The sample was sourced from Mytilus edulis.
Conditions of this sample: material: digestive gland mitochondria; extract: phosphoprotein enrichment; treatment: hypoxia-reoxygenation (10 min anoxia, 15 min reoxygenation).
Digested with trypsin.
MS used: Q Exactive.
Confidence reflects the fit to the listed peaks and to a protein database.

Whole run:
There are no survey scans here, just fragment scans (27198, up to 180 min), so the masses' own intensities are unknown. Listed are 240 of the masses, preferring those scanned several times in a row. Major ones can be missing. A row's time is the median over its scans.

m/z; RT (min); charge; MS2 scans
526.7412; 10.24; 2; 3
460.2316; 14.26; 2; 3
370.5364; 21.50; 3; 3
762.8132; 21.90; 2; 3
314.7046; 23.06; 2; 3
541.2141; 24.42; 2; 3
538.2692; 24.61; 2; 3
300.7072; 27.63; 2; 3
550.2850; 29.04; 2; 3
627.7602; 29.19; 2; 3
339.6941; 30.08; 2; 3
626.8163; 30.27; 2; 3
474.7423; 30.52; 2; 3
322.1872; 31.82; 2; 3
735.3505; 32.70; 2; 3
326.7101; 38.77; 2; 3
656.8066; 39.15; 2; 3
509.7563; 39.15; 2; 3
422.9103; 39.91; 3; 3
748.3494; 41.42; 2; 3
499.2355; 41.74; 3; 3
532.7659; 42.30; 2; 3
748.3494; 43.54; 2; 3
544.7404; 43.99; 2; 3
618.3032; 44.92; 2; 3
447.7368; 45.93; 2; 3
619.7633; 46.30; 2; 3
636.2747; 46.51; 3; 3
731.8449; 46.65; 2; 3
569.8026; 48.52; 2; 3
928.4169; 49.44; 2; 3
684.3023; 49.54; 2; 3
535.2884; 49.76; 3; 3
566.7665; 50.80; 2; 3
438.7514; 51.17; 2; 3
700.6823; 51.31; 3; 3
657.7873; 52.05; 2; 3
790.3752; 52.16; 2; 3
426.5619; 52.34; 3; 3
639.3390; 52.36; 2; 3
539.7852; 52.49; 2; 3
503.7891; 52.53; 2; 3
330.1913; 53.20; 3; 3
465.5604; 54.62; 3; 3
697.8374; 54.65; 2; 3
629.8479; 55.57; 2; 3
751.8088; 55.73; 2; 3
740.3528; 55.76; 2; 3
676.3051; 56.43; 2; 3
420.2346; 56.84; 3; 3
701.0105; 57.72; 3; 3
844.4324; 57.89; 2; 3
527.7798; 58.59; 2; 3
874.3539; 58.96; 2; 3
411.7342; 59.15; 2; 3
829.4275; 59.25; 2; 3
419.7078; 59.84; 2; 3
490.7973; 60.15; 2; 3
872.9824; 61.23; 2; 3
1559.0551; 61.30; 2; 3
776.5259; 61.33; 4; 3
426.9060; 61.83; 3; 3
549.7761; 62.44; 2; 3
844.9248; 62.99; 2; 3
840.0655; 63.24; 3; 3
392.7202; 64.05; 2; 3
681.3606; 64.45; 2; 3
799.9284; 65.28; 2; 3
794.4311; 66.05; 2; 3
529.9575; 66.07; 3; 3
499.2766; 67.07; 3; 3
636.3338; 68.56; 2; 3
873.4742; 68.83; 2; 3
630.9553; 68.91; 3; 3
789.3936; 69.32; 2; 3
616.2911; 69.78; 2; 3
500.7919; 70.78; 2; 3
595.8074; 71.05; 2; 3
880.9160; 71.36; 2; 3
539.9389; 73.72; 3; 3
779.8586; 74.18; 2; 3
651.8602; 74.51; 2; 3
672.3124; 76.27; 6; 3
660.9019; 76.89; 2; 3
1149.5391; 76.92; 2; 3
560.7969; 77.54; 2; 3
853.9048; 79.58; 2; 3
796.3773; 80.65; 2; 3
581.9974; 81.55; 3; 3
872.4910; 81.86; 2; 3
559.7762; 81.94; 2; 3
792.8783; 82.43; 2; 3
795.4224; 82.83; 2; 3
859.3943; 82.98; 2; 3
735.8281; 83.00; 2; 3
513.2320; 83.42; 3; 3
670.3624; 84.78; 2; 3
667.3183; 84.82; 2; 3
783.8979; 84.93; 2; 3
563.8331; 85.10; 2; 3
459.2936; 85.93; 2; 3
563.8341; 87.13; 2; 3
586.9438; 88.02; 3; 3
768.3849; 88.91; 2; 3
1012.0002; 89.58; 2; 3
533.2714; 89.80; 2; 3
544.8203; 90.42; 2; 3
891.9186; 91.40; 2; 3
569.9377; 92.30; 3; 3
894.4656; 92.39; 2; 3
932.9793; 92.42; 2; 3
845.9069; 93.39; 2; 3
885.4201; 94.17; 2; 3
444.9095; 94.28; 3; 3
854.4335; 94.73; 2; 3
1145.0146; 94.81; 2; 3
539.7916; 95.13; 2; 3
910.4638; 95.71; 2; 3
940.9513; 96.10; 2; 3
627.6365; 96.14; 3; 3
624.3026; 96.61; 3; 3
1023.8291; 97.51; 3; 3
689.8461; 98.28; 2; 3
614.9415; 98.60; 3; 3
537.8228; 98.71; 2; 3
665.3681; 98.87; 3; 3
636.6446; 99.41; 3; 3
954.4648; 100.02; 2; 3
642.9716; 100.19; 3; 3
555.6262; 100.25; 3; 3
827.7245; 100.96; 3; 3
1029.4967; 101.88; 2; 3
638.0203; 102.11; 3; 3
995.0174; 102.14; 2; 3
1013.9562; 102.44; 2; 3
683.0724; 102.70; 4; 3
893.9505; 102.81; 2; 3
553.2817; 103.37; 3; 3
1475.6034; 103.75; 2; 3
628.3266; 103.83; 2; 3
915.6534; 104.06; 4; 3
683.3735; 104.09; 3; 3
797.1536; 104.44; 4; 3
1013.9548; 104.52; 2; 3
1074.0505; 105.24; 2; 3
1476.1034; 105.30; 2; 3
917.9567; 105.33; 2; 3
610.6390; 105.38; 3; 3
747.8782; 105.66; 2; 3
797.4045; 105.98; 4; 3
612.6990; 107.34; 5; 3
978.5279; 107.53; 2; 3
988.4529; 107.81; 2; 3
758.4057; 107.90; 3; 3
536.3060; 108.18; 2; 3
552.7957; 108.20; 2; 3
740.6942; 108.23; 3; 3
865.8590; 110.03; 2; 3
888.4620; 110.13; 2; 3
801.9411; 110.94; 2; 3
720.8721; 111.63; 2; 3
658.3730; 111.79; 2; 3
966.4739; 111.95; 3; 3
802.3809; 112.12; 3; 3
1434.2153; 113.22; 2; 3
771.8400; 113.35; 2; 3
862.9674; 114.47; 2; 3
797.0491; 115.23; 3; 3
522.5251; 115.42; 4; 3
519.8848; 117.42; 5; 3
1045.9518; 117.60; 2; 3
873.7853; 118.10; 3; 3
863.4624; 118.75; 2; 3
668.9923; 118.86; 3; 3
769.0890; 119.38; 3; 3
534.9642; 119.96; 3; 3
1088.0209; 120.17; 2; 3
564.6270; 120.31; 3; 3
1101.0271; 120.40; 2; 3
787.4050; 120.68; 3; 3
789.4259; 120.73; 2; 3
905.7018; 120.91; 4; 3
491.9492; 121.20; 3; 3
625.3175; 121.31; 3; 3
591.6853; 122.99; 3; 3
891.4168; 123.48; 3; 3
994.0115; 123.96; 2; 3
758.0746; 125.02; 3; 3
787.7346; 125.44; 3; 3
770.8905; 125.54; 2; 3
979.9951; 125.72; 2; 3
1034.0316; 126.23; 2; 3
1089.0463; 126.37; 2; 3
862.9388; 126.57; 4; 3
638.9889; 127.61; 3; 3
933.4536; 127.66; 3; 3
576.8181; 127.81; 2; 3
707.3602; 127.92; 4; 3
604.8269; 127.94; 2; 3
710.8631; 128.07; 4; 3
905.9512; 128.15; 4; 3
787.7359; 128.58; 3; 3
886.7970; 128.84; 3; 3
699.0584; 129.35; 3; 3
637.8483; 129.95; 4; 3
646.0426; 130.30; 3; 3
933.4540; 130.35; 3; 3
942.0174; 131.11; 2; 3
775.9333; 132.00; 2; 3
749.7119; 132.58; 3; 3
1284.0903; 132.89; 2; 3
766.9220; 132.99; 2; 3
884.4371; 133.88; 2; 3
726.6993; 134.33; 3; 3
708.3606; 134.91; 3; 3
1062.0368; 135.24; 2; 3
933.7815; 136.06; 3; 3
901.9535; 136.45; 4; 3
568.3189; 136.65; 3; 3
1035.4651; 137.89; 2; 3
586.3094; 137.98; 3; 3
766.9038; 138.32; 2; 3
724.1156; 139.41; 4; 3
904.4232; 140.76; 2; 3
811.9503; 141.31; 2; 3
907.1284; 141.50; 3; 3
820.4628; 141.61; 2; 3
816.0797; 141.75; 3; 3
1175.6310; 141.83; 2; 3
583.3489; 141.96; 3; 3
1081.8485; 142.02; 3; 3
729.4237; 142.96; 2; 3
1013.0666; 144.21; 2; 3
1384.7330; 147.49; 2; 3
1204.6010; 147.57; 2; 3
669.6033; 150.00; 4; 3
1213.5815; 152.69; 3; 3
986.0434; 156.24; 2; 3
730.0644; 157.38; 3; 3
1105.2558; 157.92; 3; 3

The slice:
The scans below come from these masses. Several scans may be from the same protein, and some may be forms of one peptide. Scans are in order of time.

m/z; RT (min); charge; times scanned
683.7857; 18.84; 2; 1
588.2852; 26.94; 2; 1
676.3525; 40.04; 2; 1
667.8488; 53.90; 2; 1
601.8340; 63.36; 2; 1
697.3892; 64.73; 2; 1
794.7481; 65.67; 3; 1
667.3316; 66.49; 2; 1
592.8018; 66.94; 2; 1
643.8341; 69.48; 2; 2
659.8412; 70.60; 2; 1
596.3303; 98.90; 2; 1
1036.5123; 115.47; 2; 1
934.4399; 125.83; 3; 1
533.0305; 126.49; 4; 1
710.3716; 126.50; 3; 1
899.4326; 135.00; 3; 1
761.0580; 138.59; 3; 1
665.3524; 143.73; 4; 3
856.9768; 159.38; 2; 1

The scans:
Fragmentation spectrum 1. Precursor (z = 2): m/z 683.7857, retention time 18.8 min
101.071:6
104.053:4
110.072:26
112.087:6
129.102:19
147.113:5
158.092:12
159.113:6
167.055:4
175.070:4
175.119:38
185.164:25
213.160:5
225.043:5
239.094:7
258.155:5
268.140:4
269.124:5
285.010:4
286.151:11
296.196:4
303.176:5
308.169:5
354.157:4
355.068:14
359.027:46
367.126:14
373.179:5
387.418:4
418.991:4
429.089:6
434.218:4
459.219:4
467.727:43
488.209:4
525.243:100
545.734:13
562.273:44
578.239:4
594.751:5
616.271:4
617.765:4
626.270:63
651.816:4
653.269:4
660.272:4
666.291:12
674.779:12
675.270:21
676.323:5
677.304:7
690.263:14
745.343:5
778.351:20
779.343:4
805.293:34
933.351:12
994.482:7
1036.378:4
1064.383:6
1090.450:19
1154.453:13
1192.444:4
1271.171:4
Marked peaks: 101.071 (Q immonium) | 104.053 (M immonium) | 112.087 (R-NH3 immonium) | 158.092 (y1-NH3) | 175.070 (a2) | 175.119 (y1) | 258.155 (internal-RT) | 286.151 (y2-NH3) | 303.176 (y2) | 373.179 (internal-DRT) | 434.218 (y3) | 459.219 (y7-NH3++) | 467.727 (y7++) | 488.209 (internal-DDRT) | 525.243 (y8++) | 562.273 (y4) | 617.765 (y10-NH3++) | 626.270 (y10++) | 660.272 (y5-NH3) | 674.779 (precursor-H2O++) | 675.270 (precursor-NH3++) | 677.304 (y5) | 690.263 (b6) | 778.351 (y6) | 805.293 (b7) | 933.351 (b8) | 1064.383 (b9) | 1192.444 (b10)
First choice: DSDDRTDQMQR, 0.99

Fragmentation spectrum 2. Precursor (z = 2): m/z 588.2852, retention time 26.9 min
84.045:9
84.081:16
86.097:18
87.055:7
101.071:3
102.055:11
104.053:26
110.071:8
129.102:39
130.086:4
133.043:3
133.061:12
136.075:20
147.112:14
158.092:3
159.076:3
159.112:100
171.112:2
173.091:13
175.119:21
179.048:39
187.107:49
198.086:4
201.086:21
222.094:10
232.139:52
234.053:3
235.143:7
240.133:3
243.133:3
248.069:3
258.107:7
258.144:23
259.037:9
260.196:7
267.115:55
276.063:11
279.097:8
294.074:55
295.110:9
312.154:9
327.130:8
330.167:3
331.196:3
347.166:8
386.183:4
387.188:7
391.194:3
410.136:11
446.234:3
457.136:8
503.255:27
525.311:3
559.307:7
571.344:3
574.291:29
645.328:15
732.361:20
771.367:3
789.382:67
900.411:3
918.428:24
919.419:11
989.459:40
Marked peaks: 84.045 (E-H2O immonium) | 102.055 (E immonium) | 158.092 (y1-NH3) | 159.076 (internal-SA) | 159.112 (a2) | 171.112 (internal-VA) | 173.091 (internal-AE-CO) | 175.119 (y1) | 187.107 (b2) | 201.086 (internal-AE) | 232.139 (y2) | 240.133 (b3-H2O) | 258.107 (internal-AEG) | 258.144 (b3) | 347.166 (y3) | 387.188 (b4) | 446.234 (y4) | 503.255 (y5) | 574.291 (y6) | 645.328 (y7) | 732.361 (y8) | 771.367 (y9-H2O) | 789.382 (y9) | 900.411 (y10-H2O) | 918.428 (y10) | 989.459 (y11)
First choice: SVAEGSAAGVDGR, 0.99

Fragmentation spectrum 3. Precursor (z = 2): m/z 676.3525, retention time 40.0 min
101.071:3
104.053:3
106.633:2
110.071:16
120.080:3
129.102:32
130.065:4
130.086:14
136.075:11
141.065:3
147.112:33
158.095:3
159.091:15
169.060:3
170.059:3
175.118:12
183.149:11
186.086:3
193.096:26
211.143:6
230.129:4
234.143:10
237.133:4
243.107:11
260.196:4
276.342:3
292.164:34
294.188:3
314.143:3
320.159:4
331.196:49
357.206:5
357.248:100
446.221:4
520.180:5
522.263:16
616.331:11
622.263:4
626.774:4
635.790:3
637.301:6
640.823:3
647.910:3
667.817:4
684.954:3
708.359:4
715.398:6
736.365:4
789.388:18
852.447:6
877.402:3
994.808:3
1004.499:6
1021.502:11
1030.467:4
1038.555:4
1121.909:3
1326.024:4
Marked peaks: 110.071 (H immonium) | 129.102 (y1-H2O) | 130.086 (y1-NH3) | 147.112 (y1) | 158.095 (a2) | 169.060 (b2-NH3) | 186.086 (b2) | 234.143 (y2) | 243.107 (b3) | 314.143 (b4) | 331.196 (y3) | 446.221 (y4) | 616.331 (y6) | 637.301 (b7) | 640.823 (y13++) | 715.398 (y7) | 736.365 (b8) | 852.447 (y8) | 1021.502 (b11) | 1038.555 (y10)
First choice: ANGASVHVGIDPSK, 0.99

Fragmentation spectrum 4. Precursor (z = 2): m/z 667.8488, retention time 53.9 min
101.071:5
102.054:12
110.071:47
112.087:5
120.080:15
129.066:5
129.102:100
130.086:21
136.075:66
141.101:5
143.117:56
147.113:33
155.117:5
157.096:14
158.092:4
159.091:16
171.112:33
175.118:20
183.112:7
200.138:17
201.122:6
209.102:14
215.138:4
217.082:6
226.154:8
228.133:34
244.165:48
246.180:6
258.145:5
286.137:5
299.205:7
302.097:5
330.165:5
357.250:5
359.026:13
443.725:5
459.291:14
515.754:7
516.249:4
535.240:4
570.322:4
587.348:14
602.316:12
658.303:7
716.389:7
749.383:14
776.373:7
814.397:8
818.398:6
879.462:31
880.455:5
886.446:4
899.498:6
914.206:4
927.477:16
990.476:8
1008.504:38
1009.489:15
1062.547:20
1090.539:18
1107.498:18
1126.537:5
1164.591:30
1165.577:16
Marked peaks: 101.071 (Q immonium) | 102.054 (E immonium) | 129.102 (y1-H2O) | 130.086 (y1-NH3) | 136.075 (Y immonium) | 143.117 (a2) | 147.113 (y1) | 157.096 (internal-VG) | 171.112 (b2) | 200.138 (a3) | 228.133 (b3) | 246.180 (y2) | 286.137 (internal-GVE) | 459.291 (y5) | 570.322 (y6-NH3) | 587.348 (y6) | 716.389 (y7) | 879.462 (y8) | 990.476 (y9-H2O) | 1008.504 (y9) | 1090.539 (y10-NH3) | 1164.591 (y11)
First choice: AVGVEYEQGGVVK, 0.99

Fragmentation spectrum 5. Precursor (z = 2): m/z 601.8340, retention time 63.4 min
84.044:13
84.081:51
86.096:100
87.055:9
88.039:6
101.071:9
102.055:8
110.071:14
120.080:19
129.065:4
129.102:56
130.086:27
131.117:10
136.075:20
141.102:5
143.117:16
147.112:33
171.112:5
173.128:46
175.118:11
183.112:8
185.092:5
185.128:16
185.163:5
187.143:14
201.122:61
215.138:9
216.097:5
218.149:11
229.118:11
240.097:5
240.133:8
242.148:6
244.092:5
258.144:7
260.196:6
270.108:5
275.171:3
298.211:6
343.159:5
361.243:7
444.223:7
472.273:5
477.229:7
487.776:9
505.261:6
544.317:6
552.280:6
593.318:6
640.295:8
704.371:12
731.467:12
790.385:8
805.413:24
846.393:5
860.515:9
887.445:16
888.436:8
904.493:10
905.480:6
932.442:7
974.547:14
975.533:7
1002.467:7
Marked peaks: 84.044 (E-H2O immonium) | 84.081 (K-NH3 immonium) | 86.096 (L/I immonium) | 87.055 (N immonium) | 88.039 (a1) | 102.055 (E immonium) | 129.102 (y1-H2O) | 130.086 (y1-NH3) | 147.112 (y1) | 201.122 (a2) | 229.118 (b2) | 260.196 (y2) | 343.159 (b3) | 361.243 (y3) | 472.273 (y4-H2O) | 487.776 (y8++) | 544.317 (y9++) | 593.318 (precursor-NH3++) | 731.467 (y6) | 860.515 (y7) | 974.547 (y8)
First choice: DLNEKLETLK, 0.99

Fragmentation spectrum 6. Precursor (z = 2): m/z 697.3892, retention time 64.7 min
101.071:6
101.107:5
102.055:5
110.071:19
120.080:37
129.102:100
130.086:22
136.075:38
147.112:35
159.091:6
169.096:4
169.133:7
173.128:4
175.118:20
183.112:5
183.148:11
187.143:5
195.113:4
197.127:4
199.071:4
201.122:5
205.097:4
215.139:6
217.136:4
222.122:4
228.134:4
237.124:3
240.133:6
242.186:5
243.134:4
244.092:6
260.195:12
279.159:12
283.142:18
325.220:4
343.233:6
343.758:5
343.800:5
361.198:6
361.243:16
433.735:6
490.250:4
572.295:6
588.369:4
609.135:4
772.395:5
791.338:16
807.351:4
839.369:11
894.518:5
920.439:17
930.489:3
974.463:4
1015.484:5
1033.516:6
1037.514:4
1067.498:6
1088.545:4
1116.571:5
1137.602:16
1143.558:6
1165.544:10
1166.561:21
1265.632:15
Marked peaks: 101.071 (Q immonium) | 101.107 (a1) | 129.102 (y1-H2O) | 130.086 (y1-NH3) | 136.075 (Y immonium) | 147.112 (y1) | 240.133 (b2-NH3) | 242.186 (y2-H2O) | 260.195 (y2) | 343.233 (y3-H2O) | 361.243 (y3) | 807.351 (b7) | 894.518 (y8) | 920.439 (b8) | 1033.516 (b9) | 1116.571 (b10-H2O) | 1137.602 (y10)
First choice: KQDQSYGLITIK, 0.99

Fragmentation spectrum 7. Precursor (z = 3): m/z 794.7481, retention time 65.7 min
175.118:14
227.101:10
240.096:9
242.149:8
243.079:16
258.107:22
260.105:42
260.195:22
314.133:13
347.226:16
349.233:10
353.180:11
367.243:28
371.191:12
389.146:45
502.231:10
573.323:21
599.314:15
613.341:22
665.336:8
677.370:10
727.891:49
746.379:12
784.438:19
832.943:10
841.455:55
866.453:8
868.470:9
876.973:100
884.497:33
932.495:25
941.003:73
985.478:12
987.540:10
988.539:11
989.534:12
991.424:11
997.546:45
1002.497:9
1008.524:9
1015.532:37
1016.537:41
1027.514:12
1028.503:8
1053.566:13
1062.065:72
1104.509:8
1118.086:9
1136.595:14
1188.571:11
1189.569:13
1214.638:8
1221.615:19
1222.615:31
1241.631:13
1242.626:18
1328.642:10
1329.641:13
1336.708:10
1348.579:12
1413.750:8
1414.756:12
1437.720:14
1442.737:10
Marked peaks: 175.118 (y1) | 240.096 (internal-QE-H2O) | 242.149 (internal-LQ) | 243.079 (b2-NH3) | 258.107 (internal-QE) | 260.105 (b2) | 353.180 (internal-QEL-H2O) | 371.191 (internal-QEL) | 389.146 (b3) | 502.231 (b4) | 613.341 (y6) | 677.370 (y13++) | 727.891 (y14++) | 784.438 (y15++) | 832.943 (y16-NH3++) | 841.455 (y16++) | 866.453 (y8-NH3) | 868.470 (y17-NH3++) | 876.973 (y17++) | 932.495 (y18-NH3++) | 941.003 (y18++) | 988.539 (y19-H2O++) | 997.546 (y19++) | 1008.524 (y10-NH3) | 1062.065 (y20++) | 1136.595 (y11-NH3) | 1336.708 (y13-NH3)
First choice: MQELQANITTVQAANRPGGQVR, 0.90
Likely interfering peptide: LPRPPPPEMPESLK (2+), giving 260.195 (y2) | 347.226 (y3) | 367.243 (b3) | 573.323 (y5) | 884.497 (b8) | 1015.532 (b9) | 1027.514 (y9) | 1221.615 (y11) | 1241.631 (b11)

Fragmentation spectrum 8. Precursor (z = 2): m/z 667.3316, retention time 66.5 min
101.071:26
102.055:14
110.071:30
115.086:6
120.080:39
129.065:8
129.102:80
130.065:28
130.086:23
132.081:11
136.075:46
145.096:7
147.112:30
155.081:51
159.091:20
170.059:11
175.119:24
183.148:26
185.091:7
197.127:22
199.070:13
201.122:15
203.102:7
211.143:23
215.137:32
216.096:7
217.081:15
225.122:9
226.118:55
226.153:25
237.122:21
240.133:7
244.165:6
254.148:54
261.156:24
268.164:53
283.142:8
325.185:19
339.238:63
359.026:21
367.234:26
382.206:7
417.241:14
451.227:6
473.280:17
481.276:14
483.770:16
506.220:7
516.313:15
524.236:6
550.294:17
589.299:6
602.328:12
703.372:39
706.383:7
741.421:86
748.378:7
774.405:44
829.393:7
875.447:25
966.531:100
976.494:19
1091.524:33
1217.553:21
Marked peaks: 102.055 (a1) | 175.119 (y1) | 215.137 (a2) | 225.122 (b2-H2O) | 473.280 (y4) | 602.328 (y5) | 703.372 (y6) | 774.405 (y7) | 875.447 (y8) | 976.494 (y9) | 1091.524 (y10)
First choice: ELDTTATELANR, 0.99

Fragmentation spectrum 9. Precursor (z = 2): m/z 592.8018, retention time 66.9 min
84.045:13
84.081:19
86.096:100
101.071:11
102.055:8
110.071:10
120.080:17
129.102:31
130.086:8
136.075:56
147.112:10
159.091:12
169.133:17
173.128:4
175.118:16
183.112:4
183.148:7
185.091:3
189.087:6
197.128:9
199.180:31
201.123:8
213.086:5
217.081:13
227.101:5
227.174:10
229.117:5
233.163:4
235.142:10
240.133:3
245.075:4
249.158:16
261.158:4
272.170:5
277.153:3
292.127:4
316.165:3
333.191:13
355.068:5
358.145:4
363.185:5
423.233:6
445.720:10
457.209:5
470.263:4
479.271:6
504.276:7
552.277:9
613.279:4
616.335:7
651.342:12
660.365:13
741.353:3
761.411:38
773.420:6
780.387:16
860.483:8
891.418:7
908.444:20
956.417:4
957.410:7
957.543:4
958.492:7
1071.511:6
Marked peaks: 84.045 (E-H2O immonium) | 86.096 (L/I immonium) | 101.071 (Q immonium) | 102.055 (E immonium) | 120.080 (F immonium) | 136.075 (Y immonium) | 175.118 (y1) | 201.123 (internal-EV-CO) | 229.117 (internal-EV) | 249.158 (a2) | 277.153 (b2) | 292.127 (internal-YQ) | 423.233 (y3) | 445.720 (y7-H2O++) | 552.277 (y4) | 651.342 (y5) | 780.387 (y6) | 891.418 (y7-NH3) | 908.444 (y7) | 1071.511 (y8)
First choice: LYQEVETFR, 0.99

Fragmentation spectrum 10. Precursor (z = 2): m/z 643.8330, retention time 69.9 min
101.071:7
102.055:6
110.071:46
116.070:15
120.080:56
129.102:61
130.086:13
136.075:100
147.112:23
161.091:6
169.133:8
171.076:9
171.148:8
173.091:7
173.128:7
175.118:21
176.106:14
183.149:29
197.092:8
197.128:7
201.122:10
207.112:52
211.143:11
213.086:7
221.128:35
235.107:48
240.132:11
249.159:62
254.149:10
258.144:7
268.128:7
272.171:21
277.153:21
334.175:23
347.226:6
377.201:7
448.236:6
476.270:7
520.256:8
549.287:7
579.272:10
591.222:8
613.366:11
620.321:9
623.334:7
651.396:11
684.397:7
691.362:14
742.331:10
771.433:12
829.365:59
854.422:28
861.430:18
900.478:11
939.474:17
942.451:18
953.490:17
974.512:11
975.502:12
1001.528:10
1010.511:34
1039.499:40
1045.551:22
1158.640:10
Marked peaks: 101.071 (Q immonium) | 102.055 (E immonium) | 120.080 (F immonium) | 129.102 (y1-H2O) | 130.086 (y1-NH3) | 136.075 (Y immonium) | 147.112 (y1) | 249.159 (a2) | 277.153 (b2) | 347.226 (y3) | 476.270 (y4) | 623.334 (y5) | 939.474 (y8) | 1010.511 (y9)
First choice: YLASTQFESIK, 0.99

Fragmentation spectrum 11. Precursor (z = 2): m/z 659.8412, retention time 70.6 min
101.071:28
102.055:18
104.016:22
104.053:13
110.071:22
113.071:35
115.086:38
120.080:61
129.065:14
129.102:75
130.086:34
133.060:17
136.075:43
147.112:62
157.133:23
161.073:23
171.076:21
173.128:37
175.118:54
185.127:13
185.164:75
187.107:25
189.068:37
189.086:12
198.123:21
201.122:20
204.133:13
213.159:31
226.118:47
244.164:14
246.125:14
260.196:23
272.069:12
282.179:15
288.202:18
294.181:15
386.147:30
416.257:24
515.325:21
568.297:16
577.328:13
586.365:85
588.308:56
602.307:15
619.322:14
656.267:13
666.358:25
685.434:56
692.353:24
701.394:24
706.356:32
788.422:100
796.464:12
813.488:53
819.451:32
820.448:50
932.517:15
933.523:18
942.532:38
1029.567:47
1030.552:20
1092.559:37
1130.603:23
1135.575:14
Marked peaks: 101.071 (Q immonium) | 102.055 (E immonium) | 104.053 (M immonium) | 161.073 (a2) | 175.118 (y1) | 189.068 (b2) | 288.202 (y2) | 515.325 (y4) | 586.365 (y5) | 685.434 (y6) | 796.464 (y7-NH3) | 813.488 (y7) | 942.532 (y8) | 1029.567 (y9) | 1130.603 (y10)
First choice: GMTSEQVAQVLR, 0.99

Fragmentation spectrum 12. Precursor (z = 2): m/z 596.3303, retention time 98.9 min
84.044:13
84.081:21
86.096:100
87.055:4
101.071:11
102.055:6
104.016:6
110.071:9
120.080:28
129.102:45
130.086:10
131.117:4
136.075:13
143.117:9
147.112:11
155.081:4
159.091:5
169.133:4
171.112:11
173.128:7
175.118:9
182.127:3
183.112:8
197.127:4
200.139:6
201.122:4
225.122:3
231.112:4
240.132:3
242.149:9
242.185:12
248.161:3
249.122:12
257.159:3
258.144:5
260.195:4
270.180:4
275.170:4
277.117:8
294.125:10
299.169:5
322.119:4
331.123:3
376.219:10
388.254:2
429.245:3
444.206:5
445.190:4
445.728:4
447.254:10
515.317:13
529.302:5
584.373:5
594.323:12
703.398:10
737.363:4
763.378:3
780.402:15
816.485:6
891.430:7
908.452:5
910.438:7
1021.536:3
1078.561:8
Marked peaks: 84.044 (Q-NH3 immonium) | 84.081 (K-NH3 immonium) | 86.096 (L/I immonium) | 101.071 (Q immonium) | 120.080 (F immonium) | 129.102 (y1-H2O) | 130.086 (y1-NH3) | 143.117 (a2) | 147.112 (y1) | 159.091 (W immonium) | 171.112 (b2) | 242.149 (internal-LQ) | 257.159 (y2-H2O) | 258.144 (y2-NH3) | 275.170 (y2) | 299.169 (internal-GLQ) | 376.219 (y3) | 429.245 (y4-H2O) | 445.728 (y7-H2O++) | 447.254 (y4) | 594.323 (y5) | 763.378 (y6-NH3) | 780.402 (y6) | 891.430 (y7-NH3) | 908.452 (y7) | 1021.536 (y8) | 1078.561 (y9)
First choice: IGLQWFATQK, 0.99

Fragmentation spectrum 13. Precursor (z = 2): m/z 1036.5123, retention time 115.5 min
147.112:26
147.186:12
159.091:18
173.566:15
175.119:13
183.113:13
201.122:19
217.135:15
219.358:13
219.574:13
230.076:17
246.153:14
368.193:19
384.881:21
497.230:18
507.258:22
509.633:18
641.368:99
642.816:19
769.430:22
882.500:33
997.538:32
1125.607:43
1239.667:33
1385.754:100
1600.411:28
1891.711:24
Marked peaks: 175.119 (y1) | 230.076 (b2) | 246.153 (y2) | 641.368 (y7) | 769.430 (y8) | 882.500 (y9) | 997.538 (y10) | 1125.607 (y11) | 1385.754 (y13)
First choice: DNAESGIFIQDIQPGGIAAR, 0.90

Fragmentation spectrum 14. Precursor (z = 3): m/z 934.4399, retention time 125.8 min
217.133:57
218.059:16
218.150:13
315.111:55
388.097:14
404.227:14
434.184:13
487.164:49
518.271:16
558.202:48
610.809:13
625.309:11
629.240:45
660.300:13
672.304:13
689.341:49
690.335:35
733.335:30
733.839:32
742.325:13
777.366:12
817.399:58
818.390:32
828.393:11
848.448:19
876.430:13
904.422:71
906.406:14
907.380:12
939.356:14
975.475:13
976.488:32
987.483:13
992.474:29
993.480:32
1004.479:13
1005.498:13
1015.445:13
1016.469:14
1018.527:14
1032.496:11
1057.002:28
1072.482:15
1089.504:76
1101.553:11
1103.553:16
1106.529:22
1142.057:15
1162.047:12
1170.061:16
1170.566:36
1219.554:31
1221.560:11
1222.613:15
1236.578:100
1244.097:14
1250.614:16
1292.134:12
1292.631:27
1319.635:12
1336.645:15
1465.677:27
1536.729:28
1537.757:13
Marked peaks: 218.059 (b2) | 218.150 (y2) | 315.111 (b3) | 404.227 (y3) | 518.271 (y4) | 660.300 (b12++) | 672.304 (y6-NH3) | 689.341 (y6) | 733.335 (y14-NH3++) | 733.839 (b13++) | 817.399 (y8) | 904.422 (y9) | 992.474 (b9) | 993.480 (b9 iso1) | 1015.445 (y10-NH3) | 1032.496 (y10) | 1057.002 (b20++) | 1072.482 (b10-NH3) | 1089.504 (y11) | 1106.529 (y20++) | 1142.057 (y21++) | 1162.047 (y22-NH3++) | 1170.566 (y22++) | 1219.554 (y12-NH3) | 1236.578 (y12) | 1244.097 (y23++) | 1292.631 (y24++) | 1465.677 (y14-NH3)
First choice: C[+57.0215]GPFGAVFRPDN[+0.9840]FVFGQSGAGNNWAK, 0.85

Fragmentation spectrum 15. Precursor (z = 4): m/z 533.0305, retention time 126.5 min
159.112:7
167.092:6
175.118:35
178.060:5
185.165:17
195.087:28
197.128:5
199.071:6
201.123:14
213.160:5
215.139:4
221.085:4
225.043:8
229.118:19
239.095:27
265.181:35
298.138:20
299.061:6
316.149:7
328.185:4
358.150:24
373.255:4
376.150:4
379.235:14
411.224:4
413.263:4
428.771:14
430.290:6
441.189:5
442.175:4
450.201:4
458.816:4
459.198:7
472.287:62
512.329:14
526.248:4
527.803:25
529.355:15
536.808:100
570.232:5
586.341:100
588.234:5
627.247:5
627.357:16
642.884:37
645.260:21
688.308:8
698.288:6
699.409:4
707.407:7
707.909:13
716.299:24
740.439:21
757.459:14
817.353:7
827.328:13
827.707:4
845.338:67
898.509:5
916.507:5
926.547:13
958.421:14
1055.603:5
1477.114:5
Marked peaks: 167.092 (a2) | 175.118 (y1) | 185.165 (internal-LV-CO) | 195.087 (b2) | 201.123 (internal-VE-CO) | 213.160 (internal-LV) | 229.118 (internal-VE) | 265.181 (y4++) | 298.138 (internal-VES-H2O) | 316.149 (internal-VES) | 328.185 (internal-VLD) | 358.150 (b3) | 379.235 (y6++) | 413.263 (y3-NH3) | 428.771 (y7++) | 430.290 (y3) | 441.189 (b4-H2O) | 459.198 (b4) | 472.287 (y8++) | 512.329 (y4-NH3) | 527.803 (y9-H2O++) | 529.355 (y4) | 536.808 (y9++) | 570.232 (b5-H2O) | 586.341 (y10++) | 588.234 (b5) | 627.247 (b6-H2O) | 627.357 (y5-NH3) | 642.884 (y11++) | 645.260 (b6) | 698.288 (b7-H2O) | 707.407 (y12++) | 716.299 (b7) | 740.439 (y6-NH3) | 757.459 (y6) | 827.328 (b8-H2O) | 845.338 (b8) | 926.547 (y8-NH3) | 958.421 (b9)
First choice: GHYTEGAELVESVLDVVRR, 0.99

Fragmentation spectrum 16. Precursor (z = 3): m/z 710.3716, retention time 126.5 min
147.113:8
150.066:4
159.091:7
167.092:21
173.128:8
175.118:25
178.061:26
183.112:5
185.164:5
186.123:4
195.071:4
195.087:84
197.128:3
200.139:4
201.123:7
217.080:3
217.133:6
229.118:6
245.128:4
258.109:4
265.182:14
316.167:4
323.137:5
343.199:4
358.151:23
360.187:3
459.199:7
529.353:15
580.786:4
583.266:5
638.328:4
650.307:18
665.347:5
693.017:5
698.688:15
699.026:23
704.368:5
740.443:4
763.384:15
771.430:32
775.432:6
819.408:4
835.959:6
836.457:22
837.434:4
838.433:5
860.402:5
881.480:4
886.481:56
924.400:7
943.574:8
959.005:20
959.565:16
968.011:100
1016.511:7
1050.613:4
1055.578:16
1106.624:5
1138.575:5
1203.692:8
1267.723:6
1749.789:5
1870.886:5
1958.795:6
The same neutral mass as scan 15, in a different charge state and at about the same time. Shared peaks include scan 15's b2, b3, b4, y1, y4 and y4++.
Marked peaks: 167.092 (a2) | 175.118 (y1) | 195.087 (b2) | 201.123 (internal-VE-CO) | 217.080 (internal-ES) | 229.118 (internal-VE) | 258.109 (internal-EGA) | 265.182 (y4++) | 323.137 (b6++) | 358.151 (b3) | 459.199 (b4) | 529.353 (y4) | 704.368 (precursor-H2O+++) | 740.443 (y6-NH3) | 771.430 (y14++) | 835.959 (y15++) | 886.481 (y16++) | 943.574 (y8) | 959.005 (y17-H2O++) | 968.011 (y17++) | 1055.578 (y9-NH3)
First choice: GHYTEGAELVESVLDVVRR, 0.90

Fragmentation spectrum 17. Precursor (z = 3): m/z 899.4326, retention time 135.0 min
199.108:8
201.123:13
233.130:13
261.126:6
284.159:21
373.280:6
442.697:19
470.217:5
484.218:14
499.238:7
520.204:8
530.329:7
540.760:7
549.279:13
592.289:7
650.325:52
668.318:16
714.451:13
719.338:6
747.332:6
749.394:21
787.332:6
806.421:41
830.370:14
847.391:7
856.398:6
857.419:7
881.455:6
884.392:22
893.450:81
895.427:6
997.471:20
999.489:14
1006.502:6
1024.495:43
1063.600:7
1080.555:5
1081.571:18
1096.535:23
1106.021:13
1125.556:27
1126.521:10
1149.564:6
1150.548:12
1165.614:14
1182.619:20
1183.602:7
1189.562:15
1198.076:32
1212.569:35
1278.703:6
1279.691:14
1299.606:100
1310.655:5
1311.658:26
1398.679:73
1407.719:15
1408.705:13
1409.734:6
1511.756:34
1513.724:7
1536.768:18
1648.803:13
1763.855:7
Marked peaks: 199.108 (internal-TP) | 201.123 (b2) | 284.159 (b3-H2O) | 520.204 (internal-PSYGD) | 549.279 (y4) | 650.325 (y5) | 749.394 (y6) | 806.421 (y7) | 893.450 (y8) | 1024.495 (y9) | 1106.021 (y20++) | 1125.556 (y10) | 1149.564 (y21++) | 1189.562 (y22-NH3++) | 1198.076 (y22++) | 1212.569 (y11) | 1299.606 (y12) | 1398.679 (y13) | 1511.756 (y14) | 1648.803 (y15)
First choice: LSTPSYGDLNHLVSSTMSGVTTC[+57.0215]LR, 0.90

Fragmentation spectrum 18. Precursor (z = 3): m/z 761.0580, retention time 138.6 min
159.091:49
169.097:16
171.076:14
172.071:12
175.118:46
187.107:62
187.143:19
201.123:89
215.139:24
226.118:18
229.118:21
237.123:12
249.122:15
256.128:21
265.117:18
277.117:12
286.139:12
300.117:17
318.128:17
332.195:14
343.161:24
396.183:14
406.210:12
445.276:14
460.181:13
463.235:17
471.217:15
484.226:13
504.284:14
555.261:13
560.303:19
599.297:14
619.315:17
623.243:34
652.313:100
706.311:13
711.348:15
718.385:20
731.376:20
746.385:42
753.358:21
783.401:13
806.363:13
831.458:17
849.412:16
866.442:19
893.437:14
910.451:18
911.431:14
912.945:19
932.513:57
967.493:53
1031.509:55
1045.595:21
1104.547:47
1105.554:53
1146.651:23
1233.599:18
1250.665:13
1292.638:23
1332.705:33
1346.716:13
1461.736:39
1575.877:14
Marked peaks: 171.076 (b2-H2O) | 175.118 (y1) | 300.117 (b3-H2O) | 318.128 (b3) | 504.284 (y4) | 619.315 (y5) | 718.385 (y6) | 731.376 (y13++) | 831.458 (y7) | 932.513 (y8) | 1045.595 (y9) | 1146.651 (y10) | 1332.705 (y12) | 1461.736 (y13)
First choice: TSEIEFIEGETLTLVDNSKR, 0.99

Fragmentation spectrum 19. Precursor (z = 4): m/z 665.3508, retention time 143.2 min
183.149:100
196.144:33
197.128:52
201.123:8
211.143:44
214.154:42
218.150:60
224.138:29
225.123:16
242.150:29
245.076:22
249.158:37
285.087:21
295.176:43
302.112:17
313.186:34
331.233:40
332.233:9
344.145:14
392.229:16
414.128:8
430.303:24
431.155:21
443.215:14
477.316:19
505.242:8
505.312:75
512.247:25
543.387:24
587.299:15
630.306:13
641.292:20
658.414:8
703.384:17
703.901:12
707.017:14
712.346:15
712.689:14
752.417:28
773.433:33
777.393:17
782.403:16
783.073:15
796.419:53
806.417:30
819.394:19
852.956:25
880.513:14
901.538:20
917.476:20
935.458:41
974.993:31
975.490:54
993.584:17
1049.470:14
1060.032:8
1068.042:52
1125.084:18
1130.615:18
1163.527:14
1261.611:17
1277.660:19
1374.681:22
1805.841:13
Marked peaks: none made
First choice: no peptide assigned
Several fragments fit a peptide of similar m/z: QLAPIWDELGEKFNDKDDIVIAK (4+), giving 218.150 (y2) | 242.150 (b2) | 313.186 (b3) | 331.233 (y3) | 430.303 (y4) | 543.387 (y5) | 658.414 (y6) | 901.538 (y8)

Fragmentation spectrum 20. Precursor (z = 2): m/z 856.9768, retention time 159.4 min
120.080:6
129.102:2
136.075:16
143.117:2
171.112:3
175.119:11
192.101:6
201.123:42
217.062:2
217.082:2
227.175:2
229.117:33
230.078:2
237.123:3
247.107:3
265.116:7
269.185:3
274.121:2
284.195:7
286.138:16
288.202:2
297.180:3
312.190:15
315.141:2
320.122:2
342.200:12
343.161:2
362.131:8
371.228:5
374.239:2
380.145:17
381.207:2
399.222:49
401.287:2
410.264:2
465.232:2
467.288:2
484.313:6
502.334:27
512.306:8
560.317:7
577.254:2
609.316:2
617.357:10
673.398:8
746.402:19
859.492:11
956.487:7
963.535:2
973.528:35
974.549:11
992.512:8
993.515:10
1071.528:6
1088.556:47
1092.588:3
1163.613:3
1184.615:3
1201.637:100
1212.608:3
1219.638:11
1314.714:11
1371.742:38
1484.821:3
Marked peaks: 143.117 (internal-LG-CO) | 171.112 (internal-LG) | 175.119 (y1) | 201.123 (a2) | 217.082 (internal-DT) | 227.175 (internal-LL) | 229.117 (b2) | 230.078 (internal-DN) | 284.195 (internal-LLG) | 288.202 (y2) | 342.200 (b3) | 343.161 (internal-LDN) | 371.228 (a4) | 381.207 (b4-H2O) | 399.222 (b4) | 401.287 (y3) | 484.313 (a5) | 502.334 (y4) | 512.306 (b5) | 617.357 (y5) | 746.402 (y6) | 859.492 (y7) | 973.528 (y8) | 1071.528 (y9-NH3) | 1088.556 (y9) | 1184.615 (y10-NH3) | 1201.637 (y10) | 1314.714 (y11) | 1371.742 (y12) | 1484.821 (y13)
First choice: DLLGILDNIEDTLIR, 0.99
Likely interfering peptide: YTDIGAVGFDLWQVK (2+), giving 265.116 (b2) | 374.239 (y3) | 380.145 (b3) | 560.317 (y4) | 673.398 (y5) | 992.512 (y8) | 1219.638 (y11)

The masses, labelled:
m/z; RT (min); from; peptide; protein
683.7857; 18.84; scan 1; DSDDRTDQMQR; Dynactin subunit 1 (A0A8S3PUC1)
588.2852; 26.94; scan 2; SVAEGSAAGVDGR; MPDZ (A0A8S3QUQ3)
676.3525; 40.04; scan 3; ANGASVHVGIDPSK; Dynactin subunit 1 (A0A8S3PUC1)
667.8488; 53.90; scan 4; AVGVEYEQGGVVK; Choline dehydrogenase (A0A8S3VEU1)
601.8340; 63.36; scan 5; DLNEKLETLK; Dynactin subunit 1 (A0A8S3PUC1)
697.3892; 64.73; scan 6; KQDQSYGLITIK; SH3 domain-containing protein (A0A8S3T9U4)
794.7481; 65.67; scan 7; MQELQANITTVQAANRPGGQVR; Dynactin subunit 1 (A0A8S3PUC1)
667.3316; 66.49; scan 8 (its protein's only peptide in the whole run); ELDTTATELANR; CUTL (A0A8S3T2Z1) (rests on one peptide)
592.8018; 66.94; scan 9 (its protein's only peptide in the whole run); LYQEVETFR; ICA1 (A0A8S3TEK7) (rests on one peptide)
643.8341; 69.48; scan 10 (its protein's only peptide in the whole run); YLASTQFESIK; ANPEP (A0A8S3PMX4) (rests on one peptide)
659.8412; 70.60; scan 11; GMTSEQVAQVLR; MPDZ (A0A8S3QUQ3)
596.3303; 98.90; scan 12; IGLQWFATQK; Choline dehydrogenase (A0A8S3VEU1)
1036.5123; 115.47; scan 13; DNAESGIFIQDIQPGGIAAR; MPDZ (A0A8S3QUQ3)
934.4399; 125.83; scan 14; C[+57.0215]GPFGAVFRPDN[+0.9840]FVFGQSGAGNNWAK; Tubulin beta chain (A0A8S3QAI2)
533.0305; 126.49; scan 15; GHYTEGAELVESVLDVVRR; Tubulin beta chain (A0A8S3QAI2)
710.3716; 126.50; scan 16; GHYTEGAELVESVLDVVRR; Tubulin beta chain (A0A8S3QAI2)
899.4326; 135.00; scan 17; LSTPSYGDLNHLVSSTMSGVTTC[+57.0215]LR; Tubulin beta chain (A0A8S3QAI2)
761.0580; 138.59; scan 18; TSEIEFIEGETLTLVDNSKR; SH3 domain-containing protein (A0A8S3T9U4)
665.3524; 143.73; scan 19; not assigned; -
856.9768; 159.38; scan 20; DLLGILDNIEDTLIR; SH3 domain-containing protein (A0A8S3T9U4)

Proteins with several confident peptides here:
- Scans 1, 3, 5 and 7: 4 peptides of Dynactin subunit 1 (MEDL_2336, A0A8S3PUC1). These scans cover residues 280-289, 1077-1087, 1259-1280 and 1540-1553 of its 1593 residues.
- Scans 2, 11 and 13: 3 peptides of MPDZ (MEDL_13354, A0A8S3QUQ3). These scans cover residues 157-176, 331-342 and 472-484 of its 1464 residues.
- Scans 4 and 12: 2 peptides of Choline dehydrogenase (MEDL_67507, A0A8S3VEU1). These scans cover residues 744-756 and 838-847 of its 1068 residues.
- Scans 6, 18 and 20: 3 peptides of SH3 domain-containing protein (MEDL_40552, A0A8S3T9U4). These scans cover residues 298-317, 401-415 and 690-701 of its 882 residues.
- Scans 14, 15, 16 and 17: 3 peptides of Tubulin beta chain (MEDL_7407, A0A8S3QAI2). These scans cover residues 78-122 and 217-241 of its 449 residues.